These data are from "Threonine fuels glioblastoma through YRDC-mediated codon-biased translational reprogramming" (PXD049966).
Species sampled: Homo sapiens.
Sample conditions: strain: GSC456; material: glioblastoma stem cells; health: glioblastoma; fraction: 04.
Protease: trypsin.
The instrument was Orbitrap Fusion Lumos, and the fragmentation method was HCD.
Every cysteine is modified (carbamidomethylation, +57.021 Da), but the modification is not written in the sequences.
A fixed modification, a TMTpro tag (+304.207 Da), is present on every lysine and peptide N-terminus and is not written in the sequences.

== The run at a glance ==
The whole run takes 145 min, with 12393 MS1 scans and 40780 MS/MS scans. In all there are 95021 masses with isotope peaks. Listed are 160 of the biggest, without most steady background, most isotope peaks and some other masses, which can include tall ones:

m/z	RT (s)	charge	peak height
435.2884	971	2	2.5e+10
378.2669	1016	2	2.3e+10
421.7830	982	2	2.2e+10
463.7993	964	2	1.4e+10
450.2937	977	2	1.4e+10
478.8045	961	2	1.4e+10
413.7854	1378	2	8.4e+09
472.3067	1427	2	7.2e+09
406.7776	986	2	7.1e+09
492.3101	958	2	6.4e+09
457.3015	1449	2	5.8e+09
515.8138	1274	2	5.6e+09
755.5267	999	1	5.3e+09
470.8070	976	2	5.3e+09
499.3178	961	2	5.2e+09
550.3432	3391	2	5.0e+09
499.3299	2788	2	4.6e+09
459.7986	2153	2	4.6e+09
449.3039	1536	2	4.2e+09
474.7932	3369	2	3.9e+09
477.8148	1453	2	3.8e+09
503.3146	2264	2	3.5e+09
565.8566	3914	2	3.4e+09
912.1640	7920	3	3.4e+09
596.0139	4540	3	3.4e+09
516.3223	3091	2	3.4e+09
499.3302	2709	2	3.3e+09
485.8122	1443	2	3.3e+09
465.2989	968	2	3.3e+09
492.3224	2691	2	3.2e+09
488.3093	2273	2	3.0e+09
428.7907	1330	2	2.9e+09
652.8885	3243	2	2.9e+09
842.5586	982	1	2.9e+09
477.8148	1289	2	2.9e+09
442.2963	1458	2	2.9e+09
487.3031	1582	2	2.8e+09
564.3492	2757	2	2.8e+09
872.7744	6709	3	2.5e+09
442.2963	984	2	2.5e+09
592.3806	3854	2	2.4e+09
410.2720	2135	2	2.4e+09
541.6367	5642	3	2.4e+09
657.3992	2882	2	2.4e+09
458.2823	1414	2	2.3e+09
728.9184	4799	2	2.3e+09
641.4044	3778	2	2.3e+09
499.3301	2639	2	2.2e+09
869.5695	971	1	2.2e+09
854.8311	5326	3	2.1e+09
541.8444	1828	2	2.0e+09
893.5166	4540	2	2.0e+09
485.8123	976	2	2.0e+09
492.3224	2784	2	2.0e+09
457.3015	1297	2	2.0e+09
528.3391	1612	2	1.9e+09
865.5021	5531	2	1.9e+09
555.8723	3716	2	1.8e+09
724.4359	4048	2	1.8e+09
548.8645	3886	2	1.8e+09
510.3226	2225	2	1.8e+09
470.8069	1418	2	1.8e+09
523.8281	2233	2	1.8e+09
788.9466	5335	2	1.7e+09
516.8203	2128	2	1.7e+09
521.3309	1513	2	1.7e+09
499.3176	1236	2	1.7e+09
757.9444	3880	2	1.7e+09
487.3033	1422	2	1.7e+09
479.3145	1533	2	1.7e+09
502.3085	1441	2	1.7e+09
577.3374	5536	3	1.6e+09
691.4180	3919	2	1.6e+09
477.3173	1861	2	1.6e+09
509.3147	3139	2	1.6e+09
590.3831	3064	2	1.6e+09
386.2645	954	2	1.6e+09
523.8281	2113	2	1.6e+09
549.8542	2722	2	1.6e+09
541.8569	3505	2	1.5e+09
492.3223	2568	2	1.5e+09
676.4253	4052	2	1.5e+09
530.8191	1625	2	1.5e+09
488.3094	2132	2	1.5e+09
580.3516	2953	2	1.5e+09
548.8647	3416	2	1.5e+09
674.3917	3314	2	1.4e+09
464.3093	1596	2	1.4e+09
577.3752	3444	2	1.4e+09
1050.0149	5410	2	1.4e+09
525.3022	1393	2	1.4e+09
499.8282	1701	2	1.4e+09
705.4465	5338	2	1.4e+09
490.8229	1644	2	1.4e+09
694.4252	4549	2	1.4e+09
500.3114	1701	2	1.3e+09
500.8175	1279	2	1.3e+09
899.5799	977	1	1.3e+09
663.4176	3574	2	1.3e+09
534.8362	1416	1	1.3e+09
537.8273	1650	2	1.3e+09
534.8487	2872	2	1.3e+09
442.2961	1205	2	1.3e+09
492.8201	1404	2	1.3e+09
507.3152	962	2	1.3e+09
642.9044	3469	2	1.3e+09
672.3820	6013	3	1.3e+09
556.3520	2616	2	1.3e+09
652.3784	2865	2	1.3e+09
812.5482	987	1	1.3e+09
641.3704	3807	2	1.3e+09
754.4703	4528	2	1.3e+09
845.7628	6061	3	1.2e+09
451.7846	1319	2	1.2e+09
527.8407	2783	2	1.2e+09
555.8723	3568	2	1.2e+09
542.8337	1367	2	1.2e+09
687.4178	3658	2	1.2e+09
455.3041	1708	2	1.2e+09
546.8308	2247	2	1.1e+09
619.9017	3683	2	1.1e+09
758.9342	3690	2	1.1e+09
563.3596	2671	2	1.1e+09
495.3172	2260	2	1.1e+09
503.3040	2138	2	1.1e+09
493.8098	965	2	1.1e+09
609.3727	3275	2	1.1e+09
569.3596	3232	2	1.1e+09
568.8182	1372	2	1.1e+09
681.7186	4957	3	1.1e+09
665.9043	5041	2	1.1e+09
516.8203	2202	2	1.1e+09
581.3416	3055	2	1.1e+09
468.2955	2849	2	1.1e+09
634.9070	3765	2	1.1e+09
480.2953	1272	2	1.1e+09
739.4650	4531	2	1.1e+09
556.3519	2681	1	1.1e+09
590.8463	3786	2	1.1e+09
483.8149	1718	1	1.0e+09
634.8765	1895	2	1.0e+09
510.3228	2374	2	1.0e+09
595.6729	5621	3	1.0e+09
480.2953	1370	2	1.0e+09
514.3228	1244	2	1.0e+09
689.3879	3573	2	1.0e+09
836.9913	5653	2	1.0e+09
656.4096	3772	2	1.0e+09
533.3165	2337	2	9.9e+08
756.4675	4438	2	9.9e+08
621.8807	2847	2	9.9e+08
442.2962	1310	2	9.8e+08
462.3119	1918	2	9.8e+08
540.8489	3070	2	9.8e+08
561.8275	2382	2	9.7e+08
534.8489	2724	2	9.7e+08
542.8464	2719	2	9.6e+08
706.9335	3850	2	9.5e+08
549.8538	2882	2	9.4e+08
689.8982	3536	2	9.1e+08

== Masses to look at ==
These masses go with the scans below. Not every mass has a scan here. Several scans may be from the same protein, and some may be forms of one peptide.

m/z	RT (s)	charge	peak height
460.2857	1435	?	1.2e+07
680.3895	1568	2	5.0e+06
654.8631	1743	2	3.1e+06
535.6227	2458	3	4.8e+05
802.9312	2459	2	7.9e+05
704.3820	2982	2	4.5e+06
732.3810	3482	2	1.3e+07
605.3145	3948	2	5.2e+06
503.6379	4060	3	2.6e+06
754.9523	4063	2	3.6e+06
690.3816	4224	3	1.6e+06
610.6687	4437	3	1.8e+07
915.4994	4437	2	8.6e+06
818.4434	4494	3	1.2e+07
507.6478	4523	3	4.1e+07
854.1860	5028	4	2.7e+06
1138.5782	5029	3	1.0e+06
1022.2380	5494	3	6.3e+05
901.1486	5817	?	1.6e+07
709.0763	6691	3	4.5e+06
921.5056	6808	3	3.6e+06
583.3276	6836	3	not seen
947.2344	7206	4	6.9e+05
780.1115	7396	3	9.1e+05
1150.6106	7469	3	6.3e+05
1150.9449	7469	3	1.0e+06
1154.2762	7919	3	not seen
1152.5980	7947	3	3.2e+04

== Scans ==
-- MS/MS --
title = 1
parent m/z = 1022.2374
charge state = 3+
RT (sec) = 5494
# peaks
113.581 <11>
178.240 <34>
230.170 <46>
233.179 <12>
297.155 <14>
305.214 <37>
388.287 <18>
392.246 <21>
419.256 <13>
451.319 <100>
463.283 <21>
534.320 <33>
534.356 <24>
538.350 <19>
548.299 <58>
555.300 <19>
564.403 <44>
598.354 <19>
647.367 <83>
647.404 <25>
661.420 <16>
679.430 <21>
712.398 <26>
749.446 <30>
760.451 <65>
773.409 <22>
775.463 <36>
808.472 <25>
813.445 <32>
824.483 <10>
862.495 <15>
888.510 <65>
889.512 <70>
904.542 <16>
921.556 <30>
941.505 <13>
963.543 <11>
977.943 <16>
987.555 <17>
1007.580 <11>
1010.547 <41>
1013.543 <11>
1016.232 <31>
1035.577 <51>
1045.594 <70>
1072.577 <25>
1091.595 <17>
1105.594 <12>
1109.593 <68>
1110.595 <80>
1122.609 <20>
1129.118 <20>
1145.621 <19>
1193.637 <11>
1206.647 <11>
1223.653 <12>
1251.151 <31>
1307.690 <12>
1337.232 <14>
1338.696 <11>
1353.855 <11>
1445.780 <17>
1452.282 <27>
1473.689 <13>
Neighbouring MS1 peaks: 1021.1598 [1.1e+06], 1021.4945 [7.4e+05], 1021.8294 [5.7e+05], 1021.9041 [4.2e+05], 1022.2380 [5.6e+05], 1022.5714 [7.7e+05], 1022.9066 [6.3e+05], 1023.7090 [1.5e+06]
Interpreted peaks: 305.214 = tag ion, 392.246 = b1, 451.319 = y1, 463.283 = b2, 534.320 = b3, 564.403 = y2, 647.404 = b4, 661.420 = y3-H2O, 679.430 = y3, 775.463 = b5, 808.472 = y4, 862.495 = b6, 921.556 = y5, 963.543 = b7, 987.555 = y11++, 1016.232 = p-H2O+++, 1072.577 = b14++, 1091.595 = b8, 1129.118 = b15++, 1145.621 = y14++, 1193.637 = b16++, 1251.151 = b17++, 1307.690 = b18++, 1337.232 = y18++, 1353.855 = y6
Candidate sequences:
* SAALQSTQSQEEFKLEDLK, probability 0.99
From: Axin interactor, dorsalization-associated protein (AIDA, Q96BJ3)

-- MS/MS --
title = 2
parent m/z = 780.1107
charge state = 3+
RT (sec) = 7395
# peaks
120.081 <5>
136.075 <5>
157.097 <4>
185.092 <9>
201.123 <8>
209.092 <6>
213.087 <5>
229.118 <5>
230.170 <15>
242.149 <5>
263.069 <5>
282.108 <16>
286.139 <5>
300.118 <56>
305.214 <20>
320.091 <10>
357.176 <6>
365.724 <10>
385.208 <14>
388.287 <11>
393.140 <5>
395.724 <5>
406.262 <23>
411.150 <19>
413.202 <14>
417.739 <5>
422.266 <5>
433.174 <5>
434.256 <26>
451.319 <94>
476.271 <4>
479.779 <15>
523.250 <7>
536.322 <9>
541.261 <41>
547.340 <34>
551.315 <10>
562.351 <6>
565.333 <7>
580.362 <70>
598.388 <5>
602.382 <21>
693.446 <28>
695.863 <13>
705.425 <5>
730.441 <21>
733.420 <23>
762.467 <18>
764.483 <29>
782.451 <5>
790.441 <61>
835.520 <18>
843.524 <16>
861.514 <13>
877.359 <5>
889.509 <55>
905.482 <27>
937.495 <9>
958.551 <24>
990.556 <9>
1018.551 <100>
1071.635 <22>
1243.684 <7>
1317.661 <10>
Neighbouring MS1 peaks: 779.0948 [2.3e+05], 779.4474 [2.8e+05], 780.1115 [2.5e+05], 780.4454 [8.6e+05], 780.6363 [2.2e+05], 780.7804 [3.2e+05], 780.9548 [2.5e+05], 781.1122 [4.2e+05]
Interpreted peaks: 286.139 = int(DLG), 305.214 = tag ion, 320.091 = int(GDM(ox)), 357.176 = int(QLD), 385.208 = int(AALE), 406.262 = b1, 433.174 = int(LGDM(ox)), 451.319 = y1, 562.351 = y2-H2O, 580.362 = y2, 602.382 = b3, 693.446 = y3, 730.441 = b4, 764.483 = y4, 835.520 = y5, 843.524 = b5, 958.551 = b6, 1071.635 = b7, 1243.684 = b9
Candidate sequences:
* TPVQLDLGDM(ox)LAALEK, probability 0.99
From: Selenocysteine insertion sequence-binding protein 2-like (SECISBP2L, Q93073)

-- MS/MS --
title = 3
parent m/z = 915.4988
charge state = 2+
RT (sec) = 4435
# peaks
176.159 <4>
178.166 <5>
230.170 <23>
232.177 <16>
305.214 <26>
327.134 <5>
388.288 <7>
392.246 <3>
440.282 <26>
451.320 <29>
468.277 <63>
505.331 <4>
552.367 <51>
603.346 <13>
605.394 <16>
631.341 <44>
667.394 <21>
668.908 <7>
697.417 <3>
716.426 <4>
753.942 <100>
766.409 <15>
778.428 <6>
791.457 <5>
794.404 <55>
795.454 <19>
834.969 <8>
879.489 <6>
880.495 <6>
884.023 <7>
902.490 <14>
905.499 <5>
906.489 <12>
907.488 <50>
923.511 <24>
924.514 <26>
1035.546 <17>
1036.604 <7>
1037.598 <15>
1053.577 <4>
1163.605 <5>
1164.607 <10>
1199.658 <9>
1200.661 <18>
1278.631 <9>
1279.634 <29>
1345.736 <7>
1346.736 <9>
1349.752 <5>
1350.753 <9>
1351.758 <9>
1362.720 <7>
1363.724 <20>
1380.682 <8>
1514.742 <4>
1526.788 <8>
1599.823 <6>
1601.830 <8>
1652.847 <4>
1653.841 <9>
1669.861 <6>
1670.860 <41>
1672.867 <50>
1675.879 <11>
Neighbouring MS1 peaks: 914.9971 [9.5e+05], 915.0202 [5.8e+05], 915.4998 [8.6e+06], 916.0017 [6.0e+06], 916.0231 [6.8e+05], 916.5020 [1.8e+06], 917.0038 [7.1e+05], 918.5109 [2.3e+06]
Interpreted peaks: 305.214 = tag ion, 327.134 = int(YY), 440.282 = a1, 451.320 = y1, 468.277 = b1, 552.367 = y2, 603.346 = a2, 631.341 = b2, 667.394 = y3, 766.409 = a3, 778.428 = y4-NH3, 794.404 = b3, 795.454 = y4, 879.489 = a4, 880.495 = a4 13C, 905.499 = y5-H2O, 906.489 = p-H2O++, 907.488 = b4, 923.511 = y5, 924.514 = y5 13C, 1035.546 = b5, 1036.604 = y6, 1163.605 = b6, 1199.658 = y7, 1278.631 = b7, 1362.720 = y8
Candidate sequences:
* YYYIQQDTK, probability 0.99
From: Annexin A2 (ANXA2, P07355) (or a close relative)

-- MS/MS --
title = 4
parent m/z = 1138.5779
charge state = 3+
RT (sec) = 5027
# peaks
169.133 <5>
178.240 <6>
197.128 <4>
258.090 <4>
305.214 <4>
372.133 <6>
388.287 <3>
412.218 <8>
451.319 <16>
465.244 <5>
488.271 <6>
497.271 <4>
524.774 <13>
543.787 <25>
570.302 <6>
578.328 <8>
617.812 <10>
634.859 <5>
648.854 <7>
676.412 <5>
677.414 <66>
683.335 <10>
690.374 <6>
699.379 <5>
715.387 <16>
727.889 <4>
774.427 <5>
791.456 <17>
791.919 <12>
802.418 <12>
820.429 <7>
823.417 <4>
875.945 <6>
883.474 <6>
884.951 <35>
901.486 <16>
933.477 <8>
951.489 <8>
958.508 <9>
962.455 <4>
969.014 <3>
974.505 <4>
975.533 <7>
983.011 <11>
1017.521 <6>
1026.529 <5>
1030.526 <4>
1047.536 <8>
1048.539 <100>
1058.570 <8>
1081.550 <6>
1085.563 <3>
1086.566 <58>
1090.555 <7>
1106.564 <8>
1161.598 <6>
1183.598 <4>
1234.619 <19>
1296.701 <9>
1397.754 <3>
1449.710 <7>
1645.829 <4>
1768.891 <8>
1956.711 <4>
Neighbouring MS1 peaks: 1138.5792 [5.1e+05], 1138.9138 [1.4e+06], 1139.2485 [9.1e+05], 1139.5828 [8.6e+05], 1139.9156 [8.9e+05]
Interpreted peaks: 169.133 = int(PV-CO), 197.128 = int(PV), 258.090 = int(PC), 305.214 = tag ion, 372.133 = int(PCN), 412.218 = int(PVSQ), 451.319 = y1, 465.244 = b1, 497.271 = int(PLTGQ), 524.774 = y6++, 543.787 = b7++, 578.328 = b2, 617.812 = y7++, 648.854 = b9++, 677.414 = y3, 690.374 = b10-H2O++, 699.379 = b10++, 715.387 = b3, 727.889 = b11++, 774.427 = y4-NH3, 791.456 = y4, 791.919 = b12++, 802.418 = b4, 820.429 = b13++, 823.417 = y11++, 875.945 = b14-H2O++, 883.474 = b5-H2O, 884.951 = b14++, 901.486 = b5, 933.477 = b15++, 951.489 = y5, 958.508 = b6, 974.505 = b16-NH3++, 983.011 = b16++, 1017.521 = b17-H2O++, 1026.529 = b17++, 1030.526 = y6-H2O, 1048.539 = y6, 1058.570 = a7, 1081.550 = b18-H2O++, 1086.566 = b7, 1090.555 = b18++, 1234.619 = y7, 1296.701 = b9, 1397.754 = b10, 1449.710 = y9, 1645.829 = y11, 1768.891 = b14
Candidate sequences:
* CLHSVGQPLTGQGEPVSQWPCNPEK, probability 0.99
From: Phosphoenolpyruvate carboxykinase [GTP], mitochondrial (PCK2, Q16822)

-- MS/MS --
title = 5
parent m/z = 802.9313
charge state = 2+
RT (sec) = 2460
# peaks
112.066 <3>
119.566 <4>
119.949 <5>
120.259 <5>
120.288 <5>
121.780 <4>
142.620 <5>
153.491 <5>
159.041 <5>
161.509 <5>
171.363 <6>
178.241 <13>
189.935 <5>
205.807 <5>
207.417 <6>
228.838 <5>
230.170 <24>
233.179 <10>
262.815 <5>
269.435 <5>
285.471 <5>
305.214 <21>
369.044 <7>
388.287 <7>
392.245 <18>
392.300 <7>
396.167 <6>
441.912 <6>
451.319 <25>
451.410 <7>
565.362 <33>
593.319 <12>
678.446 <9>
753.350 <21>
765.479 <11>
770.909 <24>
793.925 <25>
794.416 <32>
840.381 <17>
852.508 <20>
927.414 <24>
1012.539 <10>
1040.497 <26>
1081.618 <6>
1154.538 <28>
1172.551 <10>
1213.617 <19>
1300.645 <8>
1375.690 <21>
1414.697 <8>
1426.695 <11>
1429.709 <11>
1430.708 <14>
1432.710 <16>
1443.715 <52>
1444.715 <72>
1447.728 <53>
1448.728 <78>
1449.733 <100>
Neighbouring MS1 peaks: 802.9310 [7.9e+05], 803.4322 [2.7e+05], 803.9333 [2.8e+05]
Interpreted peaks: 305.214 = tag ion, 392.245 = b1, 451.319 = y1, 565.362 = y2, 593.319 = b3, 678.446 = y3, 753.350 = b4, 765.479 = y4, 793.925 = p-H2O++, 794.416 = p-NH3++, 840.381 = b5, 852.508 = y5, 927.414 = b6, 1012.539 = y6, 1040.497 = b7, 1154.538 = b8, 1213.617 = y8
Candidate sequences:
* SSNCSSLNK, probability 0.99
From: Selenocysteine insertion sequence-binding protein 2-like (SECISBP2L, Q93073)

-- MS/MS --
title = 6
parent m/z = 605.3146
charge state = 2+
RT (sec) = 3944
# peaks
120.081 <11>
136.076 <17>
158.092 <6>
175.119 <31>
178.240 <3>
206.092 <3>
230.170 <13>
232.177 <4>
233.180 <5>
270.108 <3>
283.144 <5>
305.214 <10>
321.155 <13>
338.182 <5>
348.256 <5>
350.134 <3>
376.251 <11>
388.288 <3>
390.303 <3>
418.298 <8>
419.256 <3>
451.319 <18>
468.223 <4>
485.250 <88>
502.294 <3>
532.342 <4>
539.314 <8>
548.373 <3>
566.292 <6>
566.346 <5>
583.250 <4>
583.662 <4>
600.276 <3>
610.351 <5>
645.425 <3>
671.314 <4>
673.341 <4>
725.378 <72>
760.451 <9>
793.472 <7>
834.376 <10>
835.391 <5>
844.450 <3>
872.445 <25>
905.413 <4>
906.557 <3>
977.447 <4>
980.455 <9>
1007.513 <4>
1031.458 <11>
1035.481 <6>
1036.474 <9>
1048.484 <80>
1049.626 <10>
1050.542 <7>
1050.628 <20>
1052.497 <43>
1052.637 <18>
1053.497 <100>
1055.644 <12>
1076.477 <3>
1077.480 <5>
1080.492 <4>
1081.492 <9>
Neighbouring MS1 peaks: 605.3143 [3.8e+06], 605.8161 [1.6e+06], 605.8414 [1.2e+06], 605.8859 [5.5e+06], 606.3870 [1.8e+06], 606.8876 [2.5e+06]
Interpreted peaks: 120.081 = imm F, 136.076 = imm Y, 158.092 = y1-NH3, 175.119 = y1, 305.214 = tag ion, 321.155 = y2-NH3, 338.182 = y2, 348.256 = a1, 350.134 = int(YAD), 376.251 = b1, 468.223 = y3-NH3, 485.250 = y3, 539.314 = b2, 583.250 = y4-NH3, 600.276 = y4, 610.351 = b3, 671.314 = y5, 725.378 = b4, 834.376 = y6, 844.450 = a5, 872.445 = b5
Candidate sequences:
* AYADFYR, probability 0.99
From: Cytochrome c oxidase subunit 6C (COX6C, P09669)

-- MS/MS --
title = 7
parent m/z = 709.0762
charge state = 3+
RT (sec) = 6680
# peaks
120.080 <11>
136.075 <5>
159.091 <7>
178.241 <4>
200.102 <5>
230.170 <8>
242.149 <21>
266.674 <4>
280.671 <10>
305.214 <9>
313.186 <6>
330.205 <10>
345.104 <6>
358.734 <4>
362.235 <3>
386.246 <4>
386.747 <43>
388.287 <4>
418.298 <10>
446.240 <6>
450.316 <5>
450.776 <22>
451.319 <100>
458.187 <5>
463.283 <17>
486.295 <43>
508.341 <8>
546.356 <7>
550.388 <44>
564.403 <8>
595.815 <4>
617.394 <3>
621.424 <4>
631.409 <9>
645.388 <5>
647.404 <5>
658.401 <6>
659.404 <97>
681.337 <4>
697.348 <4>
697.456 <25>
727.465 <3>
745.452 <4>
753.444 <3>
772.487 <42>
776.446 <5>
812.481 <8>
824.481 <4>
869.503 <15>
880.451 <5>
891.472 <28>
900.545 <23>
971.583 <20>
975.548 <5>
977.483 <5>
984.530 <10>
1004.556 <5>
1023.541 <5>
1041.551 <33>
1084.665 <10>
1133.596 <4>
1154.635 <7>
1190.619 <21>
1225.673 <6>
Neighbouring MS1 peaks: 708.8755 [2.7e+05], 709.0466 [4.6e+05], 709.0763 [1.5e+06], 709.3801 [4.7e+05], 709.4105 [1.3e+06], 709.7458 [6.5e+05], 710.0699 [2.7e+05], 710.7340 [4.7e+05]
Interpreted peaks: 120.080 = imm F, 200.102 = int(QA), 242.149 = int(LQ), 305.214 = tag ion, 313.186 = int(LQA), 345.104 = int(GDGD), 362.235 = b1, 451.319 = y1, 463.283 = b2, 550.388 = y2, 631.409 = a4, 659.404 = b4, 697.456 = y3, 772.487 = b5, 812.481 = y4, 869.503 = y5, 900.545 = b6, 971.583 = b7, 984.530 = y6, 1023.541 = y7-H2O, 1041.551 = y7, 1084.665 = b8, 1154.635 = y8, 1225.673 = y9
Candidate sequences:
* GTPVLQALGDGDFVK, probability 0.99
From: Phosphoenolpyruvate carboxykinase [GTP], mitochondrial (PCK2, Q16822)

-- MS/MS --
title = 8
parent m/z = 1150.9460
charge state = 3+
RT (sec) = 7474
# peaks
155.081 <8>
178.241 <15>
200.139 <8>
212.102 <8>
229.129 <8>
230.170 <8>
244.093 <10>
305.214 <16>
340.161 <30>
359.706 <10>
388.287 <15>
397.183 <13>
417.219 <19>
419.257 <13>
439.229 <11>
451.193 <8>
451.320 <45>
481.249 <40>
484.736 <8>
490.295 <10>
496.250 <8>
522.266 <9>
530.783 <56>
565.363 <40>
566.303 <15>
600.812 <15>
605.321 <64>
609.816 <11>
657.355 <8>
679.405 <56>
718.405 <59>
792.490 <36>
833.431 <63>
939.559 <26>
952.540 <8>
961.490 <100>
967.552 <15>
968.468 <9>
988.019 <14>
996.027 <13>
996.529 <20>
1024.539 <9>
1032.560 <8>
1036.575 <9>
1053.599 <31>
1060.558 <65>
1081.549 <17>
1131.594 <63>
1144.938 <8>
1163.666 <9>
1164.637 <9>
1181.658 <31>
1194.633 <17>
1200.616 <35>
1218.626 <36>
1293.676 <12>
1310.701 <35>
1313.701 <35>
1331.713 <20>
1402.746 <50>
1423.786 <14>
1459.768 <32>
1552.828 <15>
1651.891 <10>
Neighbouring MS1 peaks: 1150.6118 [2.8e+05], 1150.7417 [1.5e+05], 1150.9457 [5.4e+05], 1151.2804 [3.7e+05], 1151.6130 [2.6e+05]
Interpreted peaks: 155.081 = int(GP), 212.102 = int(GPG), 244.093 = int(DQ), 305.214 = tag ion, 340.161 = int(PGGQ), 419.257 = b1, 439.229 = int(PGGQV), 451.320 = y1, 490.295 = b2, 565.363 = y2, 605.321 = b3, 679.405 = y3, 718.405 = b4, 792.490 = y4, 833.431 = b5, 939.559 = y5, 961.490 = b6, 996.027 = y15++, 996.529 = y15++ 13C, 1024.539 = y16++, 1032.560 = a7, 1036.575 = y6-NH3, 1053.599 = y6, 1060.558 = b7, 1131.594 = b8, 1144.938 = p-NH3+++, 1164.637 = y7-NH3, 1181.658 = y7, 1200.616 = b9-H2O, 1218.626 = b9, 1293.676 = y8-NH3, 1310.701 = y8, 1313.701 = b10-H2O, 1331.713 = b10, 1402.746 = b11, 1423.786 = y9, 1459.768 = b12, 1552.828 = y10, 1651.891 = y11
Candidate sequences:
* NADIDQVASLAGPGGQVEIEQNFLNNK at M+1, probability 0.99
From: Trimethylguanosine synthase (TGS1, Q96RS0)

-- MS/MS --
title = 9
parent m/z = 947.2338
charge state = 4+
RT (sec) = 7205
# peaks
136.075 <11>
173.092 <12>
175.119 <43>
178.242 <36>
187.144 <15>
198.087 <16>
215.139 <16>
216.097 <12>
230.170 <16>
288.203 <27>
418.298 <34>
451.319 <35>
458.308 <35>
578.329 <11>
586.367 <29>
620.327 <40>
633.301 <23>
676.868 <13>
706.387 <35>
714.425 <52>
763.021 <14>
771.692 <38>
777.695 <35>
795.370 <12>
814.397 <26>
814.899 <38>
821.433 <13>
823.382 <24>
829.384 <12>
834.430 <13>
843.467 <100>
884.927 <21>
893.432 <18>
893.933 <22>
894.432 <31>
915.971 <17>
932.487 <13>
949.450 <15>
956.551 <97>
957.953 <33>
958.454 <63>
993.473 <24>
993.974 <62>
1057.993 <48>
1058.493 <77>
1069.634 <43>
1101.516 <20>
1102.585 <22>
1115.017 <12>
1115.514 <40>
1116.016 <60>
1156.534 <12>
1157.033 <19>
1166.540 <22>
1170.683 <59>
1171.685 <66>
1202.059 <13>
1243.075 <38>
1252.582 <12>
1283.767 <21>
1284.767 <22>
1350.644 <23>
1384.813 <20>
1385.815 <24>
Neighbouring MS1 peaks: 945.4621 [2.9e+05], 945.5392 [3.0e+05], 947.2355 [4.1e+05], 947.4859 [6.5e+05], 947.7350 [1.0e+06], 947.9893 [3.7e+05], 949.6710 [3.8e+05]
Interpreted peaks: 173.092 = int(TA), 175.119 = y1, 187.144 = int(TL-CO), 198.087 = int(NT-H2O), 215.139 = int(TL), 216.097 = int(NT), 288.203 = y2, 418.298 = b1, 458.308 = y4, 578.329 = b2, 586.367 = y5, 620.327 = b8++, 676.868 = b9++, 706.387 = b3, 714.425 = y6, 814.397 = b11++, 814.899 = b11++ 13C, 843.467 = y7, 893.432 = b13++, 893.933 = b13++ 13C, 894.432 = b13++ 13C2, 932.487 = b5, 956.551 = y8, 957.953 = b14++, 958.454 = b14++ 13C, 993.473 = b15++, 993.974 = b15++ 13C, 1057.993 = b16++, 1058.493 = b16++ 13C, 1069.634 = y9, 1102.585 = b7, 1115.017 = b17++, 1115.514 = b17++ 13C, 1116.016 = b17++ 13C2, 1156.534 = b18-H2O++, 1157.033 = b18-NH3++, 1170.683 = y10, 1171.685 = y10 13C, 1243.075 = b20-NH3++, 1283.767 = y11, 1284.767 = y11 13C, 1384.813 = y12, 1385.815 = y12 13C
Candidate sequences:
* LCQPEGIHICDGTEAENTATLTLLEQQGLIR at M+1, probability 0.95
From: Phosphoenolpyruvate carboxykinase [GTP], mitochondrial (PCK2, Q16822)

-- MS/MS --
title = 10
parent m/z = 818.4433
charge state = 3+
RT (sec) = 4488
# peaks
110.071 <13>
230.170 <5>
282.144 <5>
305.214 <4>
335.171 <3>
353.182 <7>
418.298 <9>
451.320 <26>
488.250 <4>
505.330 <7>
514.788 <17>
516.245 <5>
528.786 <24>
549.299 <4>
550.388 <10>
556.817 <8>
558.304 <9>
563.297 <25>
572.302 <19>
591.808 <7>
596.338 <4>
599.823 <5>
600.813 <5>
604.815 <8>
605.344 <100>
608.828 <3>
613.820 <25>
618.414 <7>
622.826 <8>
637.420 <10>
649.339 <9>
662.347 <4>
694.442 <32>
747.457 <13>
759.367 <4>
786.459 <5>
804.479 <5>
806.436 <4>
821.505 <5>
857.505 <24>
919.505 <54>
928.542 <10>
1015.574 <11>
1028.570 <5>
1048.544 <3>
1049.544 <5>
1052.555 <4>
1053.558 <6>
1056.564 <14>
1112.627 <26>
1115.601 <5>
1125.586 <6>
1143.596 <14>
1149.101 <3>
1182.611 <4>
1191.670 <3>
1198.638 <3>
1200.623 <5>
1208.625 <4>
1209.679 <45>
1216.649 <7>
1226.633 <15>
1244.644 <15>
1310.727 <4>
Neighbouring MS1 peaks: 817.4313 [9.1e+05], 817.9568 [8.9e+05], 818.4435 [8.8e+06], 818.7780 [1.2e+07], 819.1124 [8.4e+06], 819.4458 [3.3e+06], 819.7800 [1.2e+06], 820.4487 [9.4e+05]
Interpreted peaks: 110.071 = imm H, 282.144 = int(PPS), 305.214 = tag ion, 353.182 = int(PPSA), 418.298 = b1, 451.320 = y1, 505.330 = b2, 516.245 = int(PPSAY), 528.786 = b7++, 550.388 = y2, 556.817 = y8++, 563.297 = b8-H2O++, 572.302 = b8++, 596.338 = y9-H2O++, 605.344 = y9++, 613.820 = b9-H2O++, 618.414 = b3, 622.826 = b9++, 637.420 = y3, 662.347 = b10-H2O++, 694.442 = y4, 747.457 = b4, 804.479 = b5, 857.505 = y5, 919.505 = b6, 928.542 = y6, 1015.574 = y7, 1028.570 = a7, 1056.564 = b7, 1112.627 = y8, 1115.601 = a8, 1125.586 = b8-H2O, 1143.596 = b8, 1191.670 = y9-H2O, 1209.679 = y9, 1216.649 = a9, 1226.633 = b9-H2O, 1244.644 = b9, 1310.727 = y10
Candidate sequences:
* LSLEGDHSTPPSAYGSVK, probability 0.99
From: Annexin A2 (ANXA2, P07355) (or a close relative)

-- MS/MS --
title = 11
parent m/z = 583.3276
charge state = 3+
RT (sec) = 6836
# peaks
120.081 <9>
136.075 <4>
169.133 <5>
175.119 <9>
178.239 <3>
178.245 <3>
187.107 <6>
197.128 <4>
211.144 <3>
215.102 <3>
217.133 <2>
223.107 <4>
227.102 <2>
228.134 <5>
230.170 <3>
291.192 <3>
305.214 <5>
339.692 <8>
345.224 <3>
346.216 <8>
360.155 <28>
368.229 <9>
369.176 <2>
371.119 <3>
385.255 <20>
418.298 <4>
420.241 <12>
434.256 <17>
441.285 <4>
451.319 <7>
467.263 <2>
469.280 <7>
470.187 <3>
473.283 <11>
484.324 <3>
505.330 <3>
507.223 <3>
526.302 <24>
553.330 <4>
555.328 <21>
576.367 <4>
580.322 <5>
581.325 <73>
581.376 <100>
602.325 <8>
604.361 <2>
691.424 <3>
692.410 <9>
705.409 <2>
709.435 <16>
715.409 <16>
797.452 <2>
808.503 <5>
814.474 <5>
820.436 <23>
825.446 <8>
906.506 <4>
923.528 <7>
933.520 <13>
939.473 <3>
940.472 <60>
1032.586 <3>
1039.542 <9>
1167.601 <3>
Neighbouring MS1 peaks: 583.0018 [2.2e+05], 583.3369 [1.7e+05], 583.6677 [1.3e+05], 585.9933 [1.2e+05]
Interpreted peaks: 120.081 = imm F, 169.133 = int(PV-CO), 175.119 = y1, 187.107 = int(DV-CO), 197.128 = int(PV), 211.144 = int(PL), 215.102 = int(DV), 228.134 = int(VQ), 291.192 = y5++, 305.214 = tag ion, 360.155 = int(PFD), 368.229 = y3-NH3, 385.255 = y3, 434.256 = b1, 484.324 = y4, 507.223 = int(FPFD), 553.330 = a2, 581.325 = b2, 581.376 = y5, 692.410 = y6-NH3, 709.435 = y6, 797.452 = a4, 808.503 = y7, 825.446 = b4, 906.506 = y8-NH3, 923.528 = y8, 940.472 = b5, 1039.542 = b6, 1167.601 = b7
Candidate sequences:
* EFPFDVQPVPLR, probability 0.99
From: Axin interactor, dorsalization-associated protein (AIDA, Q96BJ3)
Another precursor seems to contribute: LSAEDLVLEGAGLR/3 at m/z 583.00, with 345.224 = y3, 473.283 = y5, 505.330 = b2, 576.367 = b3, 602.325 = y6, 705.409 = b4, 715.409 = y7, 814.474 = y8, 820.436 = b5, 933.520 = b6, 1032.586 = b7

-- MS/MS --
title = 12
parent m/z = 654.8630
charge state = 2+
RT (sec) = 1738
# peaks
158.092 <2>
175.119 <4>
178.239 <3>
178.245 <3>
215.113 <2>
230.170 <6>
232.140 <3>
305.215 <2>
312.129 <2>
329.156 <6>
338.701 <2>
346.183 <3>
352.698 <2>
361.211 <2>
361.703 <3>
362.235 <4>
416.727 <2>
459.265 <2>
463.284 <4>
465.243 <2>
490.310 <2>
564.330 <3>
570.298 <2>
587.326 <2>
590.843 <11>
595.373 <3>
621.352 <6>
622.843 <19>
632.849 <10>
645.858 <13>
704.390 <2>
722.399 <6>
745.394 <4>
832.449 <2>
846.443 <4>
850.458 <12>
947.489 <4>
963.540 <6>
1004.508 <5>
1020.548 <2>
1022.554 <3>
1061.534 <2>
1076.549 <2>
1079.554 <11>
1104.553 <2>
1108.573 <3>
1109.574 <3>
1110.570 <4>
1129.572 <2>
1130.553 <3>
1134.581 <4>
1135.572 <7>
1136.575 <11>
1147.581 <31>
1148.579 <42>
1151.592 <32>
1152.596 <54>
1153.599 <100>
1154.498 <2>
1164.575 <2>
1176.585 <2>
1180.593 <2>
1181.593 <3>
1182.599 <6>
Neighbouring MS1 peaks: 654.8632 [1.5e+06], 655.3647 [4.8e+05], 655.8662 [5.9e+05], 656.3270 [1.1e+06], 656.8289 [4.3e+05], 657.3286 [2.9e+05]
Interpreted peaks: 158.092 = y1-NH3, 175.119 = y1, 215.113 = y2-NH3, 232.140 = y2, 305.215 = tag ion, 329.156 = y3-NH3, 346.183 = y3, 362.235 = b1, 459.265 = y4, 463.284 = b2, 465.243 = y9-H2O++, 564.330 = b3, 570.298 = y5-NH3, 587.326 = y5, 621.352 = b4, 645.858 = p-H2O++, 704.390 = b5-H2O, 722.399 = b5, 745.394 = y7, 832.449 = b6-H2O, 846.443 = y8, 850.458 = b6, 947.489 = y9, 963.540 = b7
Candidate sequences:
* GTTGTQLNGR, probability 0.99
From: Protein LSM14 homolog B (LSM14B, Q9BX40)

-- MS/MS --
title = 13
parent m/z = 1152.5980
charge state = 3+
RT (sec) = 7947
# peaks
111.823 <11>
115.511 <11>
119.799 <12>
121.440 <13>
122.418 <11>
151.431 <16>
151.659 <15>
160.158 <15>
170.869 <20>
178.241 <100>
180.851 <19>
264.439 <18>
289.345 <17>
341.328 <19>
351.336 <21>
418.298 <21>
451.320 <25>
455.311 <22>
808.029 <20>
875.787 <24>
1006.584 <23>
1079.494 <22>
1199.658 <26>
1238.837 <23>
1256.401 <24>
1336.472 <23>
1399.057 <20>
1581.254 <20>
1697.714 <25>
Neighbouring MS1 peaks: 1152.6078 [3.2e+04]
Interpreted peaks: -
Candidate sequences: no reliable match

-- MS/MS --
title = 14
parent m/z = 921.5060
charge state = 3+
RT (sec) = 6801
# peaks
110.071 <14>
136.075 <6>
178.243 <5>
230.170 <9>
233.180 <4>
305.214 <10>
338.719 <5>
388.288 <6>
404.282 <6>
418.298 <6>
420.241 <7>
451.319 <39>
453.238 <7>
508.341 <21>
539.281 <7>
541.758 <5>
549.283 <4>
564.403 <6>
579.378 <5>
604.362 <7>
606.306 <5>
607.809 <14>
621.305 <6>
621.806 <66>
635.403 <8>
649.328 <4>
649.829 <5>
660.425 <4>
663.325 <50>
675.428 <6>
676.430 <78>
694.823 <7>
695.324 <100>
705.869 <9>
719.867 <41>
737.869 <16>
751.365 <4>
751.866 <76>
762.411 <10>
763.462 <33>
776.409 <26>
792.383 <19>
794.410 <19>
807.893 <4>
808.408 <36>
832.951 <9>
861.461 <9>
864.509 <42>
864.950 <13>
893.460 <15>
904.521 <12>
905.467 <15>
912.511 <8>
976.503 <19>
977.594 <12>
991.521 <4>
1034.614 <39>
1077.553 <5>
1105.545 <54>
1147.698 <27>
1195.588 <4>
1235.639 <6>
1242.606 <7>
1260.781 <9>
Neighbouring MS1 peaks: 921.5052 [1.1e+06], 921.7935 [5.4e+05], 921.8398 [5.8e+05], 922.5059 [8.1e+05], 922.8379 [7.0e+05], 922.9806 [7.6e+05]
Interpreted peaks: 110.071 = imm H, 305.214 = tag ion, 338.719 = y4++, 420.241 = b1, 451.319 = y1, 508.341 = y2, 549.283 = b2, 579.378 = y3, 606.306 = b3, 621.806 = b8++, 676.430 = y4, 695.324 = b9++, 751.866 = b10++, 763.462 = y5, 792.383 = b4, 808.408 = b11++, 864.509 = y6, 864.950 = b12++, 893.460 = b13++, 905.467 = b5, 976.503 = b6, 977.594 = y7, 991.521 = b15-H2O++, 1034.614 = y8, 1077.553 = a7, 1105.545 = b7, 1147.698 = y9, 1242.606 = b8, 1260.781 = y10
Candidate sequences:
* DEGWLAEHM(ox)LILGITSPAGK, probability 0.99
From: Phosphoenolpyruvate carboxykinase [GTP], mitochondrial (PCK2, Q16822)

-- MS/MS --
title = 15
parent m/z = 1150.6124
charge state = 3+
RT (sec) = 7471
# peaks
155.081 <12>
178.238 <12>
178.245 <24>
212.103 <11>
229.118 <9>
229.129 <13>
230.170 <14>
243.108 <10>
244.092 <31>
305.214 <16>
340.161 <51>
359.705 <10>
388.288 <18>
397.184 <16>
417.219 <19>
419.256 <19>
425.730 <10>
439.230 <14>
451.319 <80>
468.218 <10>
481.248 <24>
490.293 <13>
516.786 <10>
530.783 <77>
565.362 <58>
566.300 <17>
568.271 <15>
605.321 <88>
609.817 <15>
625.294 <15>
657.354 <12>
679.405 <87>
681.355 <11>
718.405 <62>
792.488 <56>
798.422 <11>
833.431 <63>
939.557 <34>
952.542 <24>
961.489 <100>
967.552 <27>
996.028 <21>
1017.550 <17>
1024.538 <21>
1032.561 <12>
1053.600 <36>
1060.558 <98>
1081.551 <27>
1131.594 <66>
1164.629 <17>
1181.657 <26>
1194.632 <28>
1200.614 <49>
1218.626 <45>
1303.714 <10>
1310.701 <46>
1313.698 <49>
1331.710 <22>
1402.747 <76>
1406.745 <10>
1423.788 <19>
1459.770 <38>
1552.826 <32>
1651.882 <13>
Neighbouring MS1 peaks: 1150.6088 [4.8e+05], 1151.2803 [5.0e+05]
Interpreted peaks: 155.081 = int(GP), 212.103 = int(GPG), 229.118 = int(DI), 243.108 = int(QN), 244.092 = int(DQ), 305.214 = tag ion, 340.161 = int(PGGQ), 419.256 = b1, 439.230 = int(PGGQV), 451.319 = y1, 490.293 = b2, 565.362 = y2, 568.271 = int(PGGQVE), 605.321 = b3, 679.405 = y3, 718.405 = b4, 792.488 = y4, 833.431 = b5, 939.557 = y5, 961.489 = b6, 996.028 = y15++, 1024.538 = y16++, 1032.561 = a7, 1053.600 = y6, 1060.558 = b7, 1131.594 = b8, 1164.629 = y7-NH3, 1181.657 = y7, 1200.614 = b9-H2O, 1218.626 = b9, 1303.714 = a10, 1310.701 = y8, 1313.698 = b10-H2O, 1331.710 = b10, 1402.747 = b11, 1423.788 = y9, 1459.770 = b12, 1552.826 = y10, 1651.882 = y11
Candidate sequences:
* NADIDQVASLAGPGGQVEIEQNFLNNK, probability 0.99
From: Trimethylguanosine synthase (TGS1, Q96RS0)

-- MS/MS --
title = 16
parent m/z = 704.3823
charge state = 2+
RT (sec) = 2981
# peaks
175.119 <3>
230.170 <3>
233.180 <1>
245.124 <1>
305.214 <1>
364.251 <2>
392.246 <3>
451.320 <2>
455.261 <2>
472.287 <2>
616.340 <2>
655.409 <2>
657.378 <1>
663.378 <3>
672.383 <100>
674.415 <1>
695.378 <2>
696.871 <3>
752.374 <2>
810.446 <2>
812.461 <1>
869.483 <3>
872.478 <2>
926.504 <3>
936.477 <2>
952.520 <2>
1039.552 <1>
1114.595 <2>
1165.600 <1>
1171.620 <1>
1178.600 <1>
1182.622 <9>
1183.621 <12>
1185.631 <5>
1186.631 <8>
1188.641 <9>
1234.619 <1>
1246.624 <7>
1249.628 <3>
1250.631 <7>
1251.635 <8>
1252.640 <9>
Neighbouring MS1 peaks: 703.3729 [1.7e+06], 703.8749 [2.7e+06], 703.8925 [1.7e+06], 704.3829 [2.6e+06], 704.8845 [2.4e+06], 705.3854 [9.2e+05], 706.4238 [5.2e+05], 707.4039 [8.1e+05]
Interpreted peaks: 175.119 = y1, 245.124 = y2-NH3, 305.214 = tag ion, 364.251 = a1, 392.246 = b1, 455.261 = y4-NH3, 472.287 = y4, 616.340 = y6, 672.383 = p-CH4SO++, 695.378 = p-H2O++, 812.461 = y8, 869.483 = y9, 872.478 = b7-CH4SO, 936.477 = b7, 952.520 = y10-CH4SO
Candidate sequences:
* SM(ox)GPVGSPLSR, probability 0.90
From: Phosphoenolpyruvate carboxykinase [GTP], mitochondrial (PCK2, Q16822)

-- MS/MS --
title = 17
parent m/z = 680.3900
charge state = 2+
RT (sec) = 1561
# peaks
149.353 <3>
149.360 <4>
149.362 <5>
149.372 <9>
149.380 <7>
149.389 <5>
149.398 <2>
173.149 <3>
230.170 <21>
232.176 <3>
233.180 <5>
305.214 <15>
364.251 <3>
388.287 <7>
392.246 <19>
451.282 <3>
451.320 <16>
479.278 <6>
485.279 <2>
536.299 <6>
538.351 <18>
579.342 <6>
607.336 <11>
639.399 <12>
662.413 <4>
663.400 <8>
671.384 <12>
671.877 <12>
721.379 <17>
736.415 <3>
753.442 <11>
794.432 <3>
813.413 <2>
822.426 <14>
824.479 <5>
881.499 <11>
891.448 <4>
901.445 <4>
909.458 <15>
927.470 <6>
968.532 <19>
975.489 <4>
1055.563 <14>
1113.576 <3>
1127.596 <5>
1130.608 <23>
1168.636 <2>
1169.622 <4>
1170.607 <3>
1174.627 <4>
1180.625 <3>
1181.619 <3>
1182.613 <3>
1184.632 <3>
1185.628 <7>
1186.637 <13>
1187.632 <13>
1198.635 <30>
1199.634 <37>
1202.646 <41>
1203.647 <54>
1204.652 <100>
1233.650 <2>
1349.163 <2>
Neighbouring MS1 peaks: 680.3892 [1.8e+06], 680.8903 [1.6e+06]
Interpreted peaks: 305.214 = tag ion, 364.251 = a1, 392.246 = b1, 451.282 = a2, 451.320 = y1, 479.278 = b2, 536.299 = b3, 538.351 = y2, 579.342 = a4, 607.336 = b4, 639.399 = y3, 671.384 = p-H2O++, 671.877 = p-NH3++, 721.379 = b5, 736.415 = y4-NH3, 753.442 = y4, 794.432 = a6, 822.426 = b6, 824.479 = y5, 881.499 = y6, 891.448 = b7-H2O, 909.458 = b7, 968.532 = y7
Candidate sequences:
* SSGANTSK, probability 0.99
From: Trimethylguanosine synthase (TGS1, Q96RS0)

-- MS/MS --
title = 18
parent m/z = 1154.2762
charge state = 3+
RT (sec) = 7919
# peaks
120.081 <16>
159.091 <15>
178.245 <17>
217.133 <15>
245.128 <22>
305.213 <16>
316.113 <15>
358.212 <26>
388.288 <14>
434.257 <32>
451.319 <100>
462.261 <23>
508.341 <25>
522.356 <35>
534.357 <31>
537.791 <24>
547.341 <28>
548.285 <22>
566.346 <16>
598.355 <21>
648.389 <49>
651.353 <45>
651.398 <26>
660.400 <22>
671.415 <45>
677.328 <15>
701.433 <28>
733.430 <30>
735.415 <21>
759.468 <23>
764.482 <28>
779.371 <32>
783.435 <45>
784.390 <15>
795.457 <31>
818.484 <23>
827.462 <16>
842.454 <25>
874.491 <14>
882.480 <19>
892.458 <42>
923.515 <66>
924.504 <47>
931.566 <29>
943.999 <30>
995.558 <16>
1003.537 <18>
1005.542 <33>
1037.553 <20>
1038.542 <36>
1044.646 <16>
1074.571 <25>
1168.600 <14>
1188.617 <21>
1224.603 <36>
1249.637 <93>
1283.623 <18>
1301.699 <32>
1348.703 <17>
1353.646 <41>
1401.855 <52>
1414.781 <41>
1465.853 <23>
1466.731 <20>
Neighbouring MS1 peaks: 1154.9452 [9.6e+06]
Interpreted peaks: 120.081 = imm F, 305.213 = tag ion, 316.113 = int(GEE), 358.212 = int(LPF), 434.257 = b1, 451.319 = y1, 534.357 = y2-CH4SO, 547.341 = b2, 598.355 = y2, 648.389 = b3, 671.415 = y3-CH4SO, 701.433 = y9-CH4SO++, 733.430 = y9++, 735.415 = y3, 795.457 = b4, 818.484 = y11++, 874.491 = y12-NH3++, 882.480 = y4, 924.504 = b5, 931.566 = y5-CH4SO, 995.558 = y5, 1038.542 = b6, 1044.646 = y6-CH4SO, 1224.603 = b8, 1353.646 = b9, 1401.855 = y9-CH4SO, 1465.853 = y9, 1466.731 = b10
Candidate sequences:
* EITFENGEELTEEGLPFLILFHM(ox)K, probability 0.99
From: Endoplasmic reticulum resident protein 44 (ERP44, Q9BS26)

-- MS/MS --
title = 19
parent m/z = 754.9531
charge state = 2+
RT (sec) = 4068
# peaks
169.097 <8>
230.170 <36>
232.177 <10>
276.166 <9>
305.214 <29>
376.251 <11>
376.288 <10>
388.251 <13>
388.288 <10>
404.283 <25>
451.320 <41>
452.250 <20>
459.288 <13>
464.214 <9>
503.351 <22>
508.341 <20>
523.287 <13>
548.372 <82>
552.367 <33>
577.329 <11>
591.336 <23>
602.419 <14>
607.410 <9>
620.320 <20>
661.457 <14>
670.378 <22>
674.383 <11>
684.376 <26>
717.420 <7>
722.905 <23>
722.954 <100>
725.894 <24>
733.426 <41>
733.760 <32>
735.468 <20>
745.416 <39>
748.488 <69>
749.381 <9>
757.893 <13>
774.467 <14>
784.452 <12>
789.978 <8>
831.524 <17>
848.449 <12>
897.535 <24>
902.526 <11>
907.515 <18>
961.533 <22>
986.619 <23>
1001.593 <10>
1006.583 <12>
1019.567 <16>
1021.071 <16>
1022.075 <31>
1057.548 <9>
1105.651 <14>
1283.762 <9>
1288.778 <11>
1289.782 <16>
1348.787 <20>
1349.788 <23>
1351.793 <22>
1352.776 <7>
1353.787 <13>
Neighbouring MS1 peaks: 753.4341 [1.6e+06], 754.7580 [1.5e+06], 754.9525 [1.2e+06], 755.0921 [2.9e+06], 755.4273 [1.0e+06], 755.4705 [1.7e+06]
Interpreted peaks: 305.214 = tag ion, 451.320 = y1, 452.250 = b1, 459.288 = b2-CH4SO, 523.287 = b2, 548.372 = y2, 661.457 = y3, 722.954 = p-CH4SO++, 749.381 = b4, 784.452 = b5-CH4SO, 848.449 = b5, 897.535 = b6-CH4SO, 961.533 = b6, 986.619 = y6
Candidate sequences:
* M(ox)APEVLPK, probability 0.99
From: Cytochrome c oxidase subunit 6C (COX6C, P09669)

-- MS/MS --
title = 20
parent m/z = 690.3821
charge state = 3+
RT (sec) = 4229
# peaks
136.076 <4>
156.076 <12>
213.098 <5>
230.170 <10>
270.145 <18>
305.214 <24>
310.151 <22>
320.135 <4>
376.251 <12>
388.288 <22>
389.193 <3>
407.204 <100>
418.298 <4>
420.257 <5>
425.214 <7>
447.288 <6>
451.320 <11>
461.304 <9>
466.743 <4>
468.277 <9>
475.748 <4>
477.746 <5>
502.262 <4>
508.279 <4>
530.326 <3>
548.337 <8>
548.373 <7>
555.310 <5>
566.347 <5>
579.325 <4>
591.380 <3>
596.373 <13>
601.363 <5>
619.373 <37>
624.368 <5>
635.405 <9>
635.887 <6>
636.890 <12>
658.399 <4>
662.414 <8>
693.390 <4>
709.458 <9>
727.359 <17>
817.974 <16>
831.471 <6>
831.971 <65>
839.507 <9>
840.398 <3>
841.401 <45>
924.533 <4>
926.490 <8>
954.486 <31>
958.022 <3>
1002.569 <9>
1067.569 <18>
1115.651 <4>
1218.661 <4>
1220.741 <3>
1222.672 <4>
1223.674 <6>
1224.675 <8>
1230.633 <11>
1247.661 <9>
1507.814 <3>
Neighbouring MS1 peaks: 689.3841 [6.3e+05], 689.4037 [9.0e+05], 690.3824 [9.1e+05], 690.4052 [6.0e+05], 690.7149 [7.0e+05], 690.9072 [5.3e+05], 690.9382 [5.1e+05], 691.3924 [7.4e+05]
Interpreted peaks: 136.076 = imm Y, 156.076 = y1, 213.098 = y2, 305.214 = tag ion, 310.151 = y3, 389.193 = y4-H2O, 407.204 = y4, 420.257 = y5++, 468.277 = b1, 555.310 = b2, 596.373 = int(YK), 709.458 = int(IYK), 727.359 = b4, 831.971 = b9++, 839.507 = y5, 841.401 = b5, 926.490 = a6, 954.486 = b6, 1002.569 = y6, 1067.569 = b7, 1115.651 = y7, 1230.633 = b8
Candidate sequences:
* YSGDNIIYKPPGH, probability 0.99
From: Endoplasmic reticulum resident protein 44 (ERP44, Q9BS26)

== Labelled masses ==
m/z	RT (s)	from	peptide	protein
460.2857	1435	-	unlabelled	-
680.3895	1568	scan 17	SSGANTSK	TGS1
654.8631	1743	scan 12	GTTGTQLNGR	LSM14B
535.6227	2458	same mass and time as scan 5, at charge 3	SSNCSSLNK	SECISBP2L
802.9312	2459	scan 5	SSNCSSLNK	SECISBP2L
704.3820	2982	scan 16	SM(ox)GPVGSPLSR	PCK2
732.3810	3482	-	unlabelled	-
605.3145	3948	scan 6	AYADFYR	COX6C
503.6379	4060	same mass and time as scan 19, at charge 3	M(ox)APEVLPK	COX6C
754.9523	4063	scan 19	M(ox)APEVLPK	COX6C
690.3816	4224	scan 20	YSGDNIIYKPPGH	ERP44
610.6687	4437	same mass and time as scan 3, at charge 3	YYYIQQDTK	ANXA2 (or a close relative)
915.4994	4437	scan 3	YYYIQQDTK	ANXA2 (or a close relative)
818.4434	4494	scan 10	LSLEGDHSTPPSAYGSVK	ANXA2 (or a close relative)
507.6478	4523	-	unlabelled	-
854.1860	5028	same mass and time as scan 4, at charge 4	CLHSVGQPLTGQGEPVSQWPCNPEK	PCK2
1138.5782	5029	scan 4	CLHSVGQPLTGQGEPVSQWPCNPEK	PCK2
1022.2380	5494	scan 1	SAALQSTQSQEEFKLEDLK	AIDA
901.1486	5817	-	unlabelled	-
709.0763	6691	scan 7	GTPVLQALGDGDFVK	PCK2
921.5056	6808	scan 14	DEGWLAEHM(ox)LILGITSPAGK	PCK2
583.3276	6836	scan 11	EFPFDVQPVPLR	AIDA
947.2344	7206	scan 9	LCQPEGIHICDGTEAENTATLTLLEQQGLIR at M+1	PCK2
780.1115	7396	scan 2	TPVQLDLGDM(ox)LAALEK	SECISBP2L
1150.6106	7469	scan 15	NADIDQVASLAGPGGQVEIEQNFLNNK	TGS1
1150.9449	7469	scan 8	NADIDQVASLAGPGGQVEIEQNFLNNK at M+1	TGS1
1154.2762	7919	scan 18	EITFENGEELTEEGLPFLILFHM(ox)K	ERP44
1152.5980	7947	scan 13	unlabelled	-

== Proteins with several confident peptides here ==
- Scans 1 and 11: 2 peptides of Axin interactor, dorsalization-associated protein (AIDA, Q96BJ3). These scans cover residues 74-92 and 107-118 of its 306 residues.
- Scans 2 and 5: 2 peptides of Selenocysteine insertion sequence-binding protein 2-like (SECISBP2L, Q93073). These scans cover residues 486-501 and 1081-1089 of its 1101 residues.
- Scans 3 and 10: 2 peptides of Annexin A2 (ANXA2, P07355). These scans cover residues 11-28 and 316-324 of its 339 residues. Each could also come from a close relative.
- Scans 4, 7, 9, 14 and 16: 5 peptides of Phosphoenolpyruvate carboxykinase [GTP], mitochondrial (PCK2, Q16822). These scans cover residues 54-84, 163-173, 195-234 and 275-294 of its 640 residues.
- Scans 6 and 19: 2 peptides of Cytochrome c oxidase subunit 6C (COX6C, P09669). These scans cover residues 1-8 and 48-54 of its 75 residues.
- Scans 8, 15 and 17: 2 peptides of Trimethylguanosine synthase (TGS1, Q96RS0). These scans cover residues 392-399 and 808-834 of its 853 residues.
- Scans 18 and 20: 2 peptides of Endoplasmic reticulum resident protein 44 (ERP44, Q9BS26). These scans cover residues 204-216 and 247-270 of its 406 residues.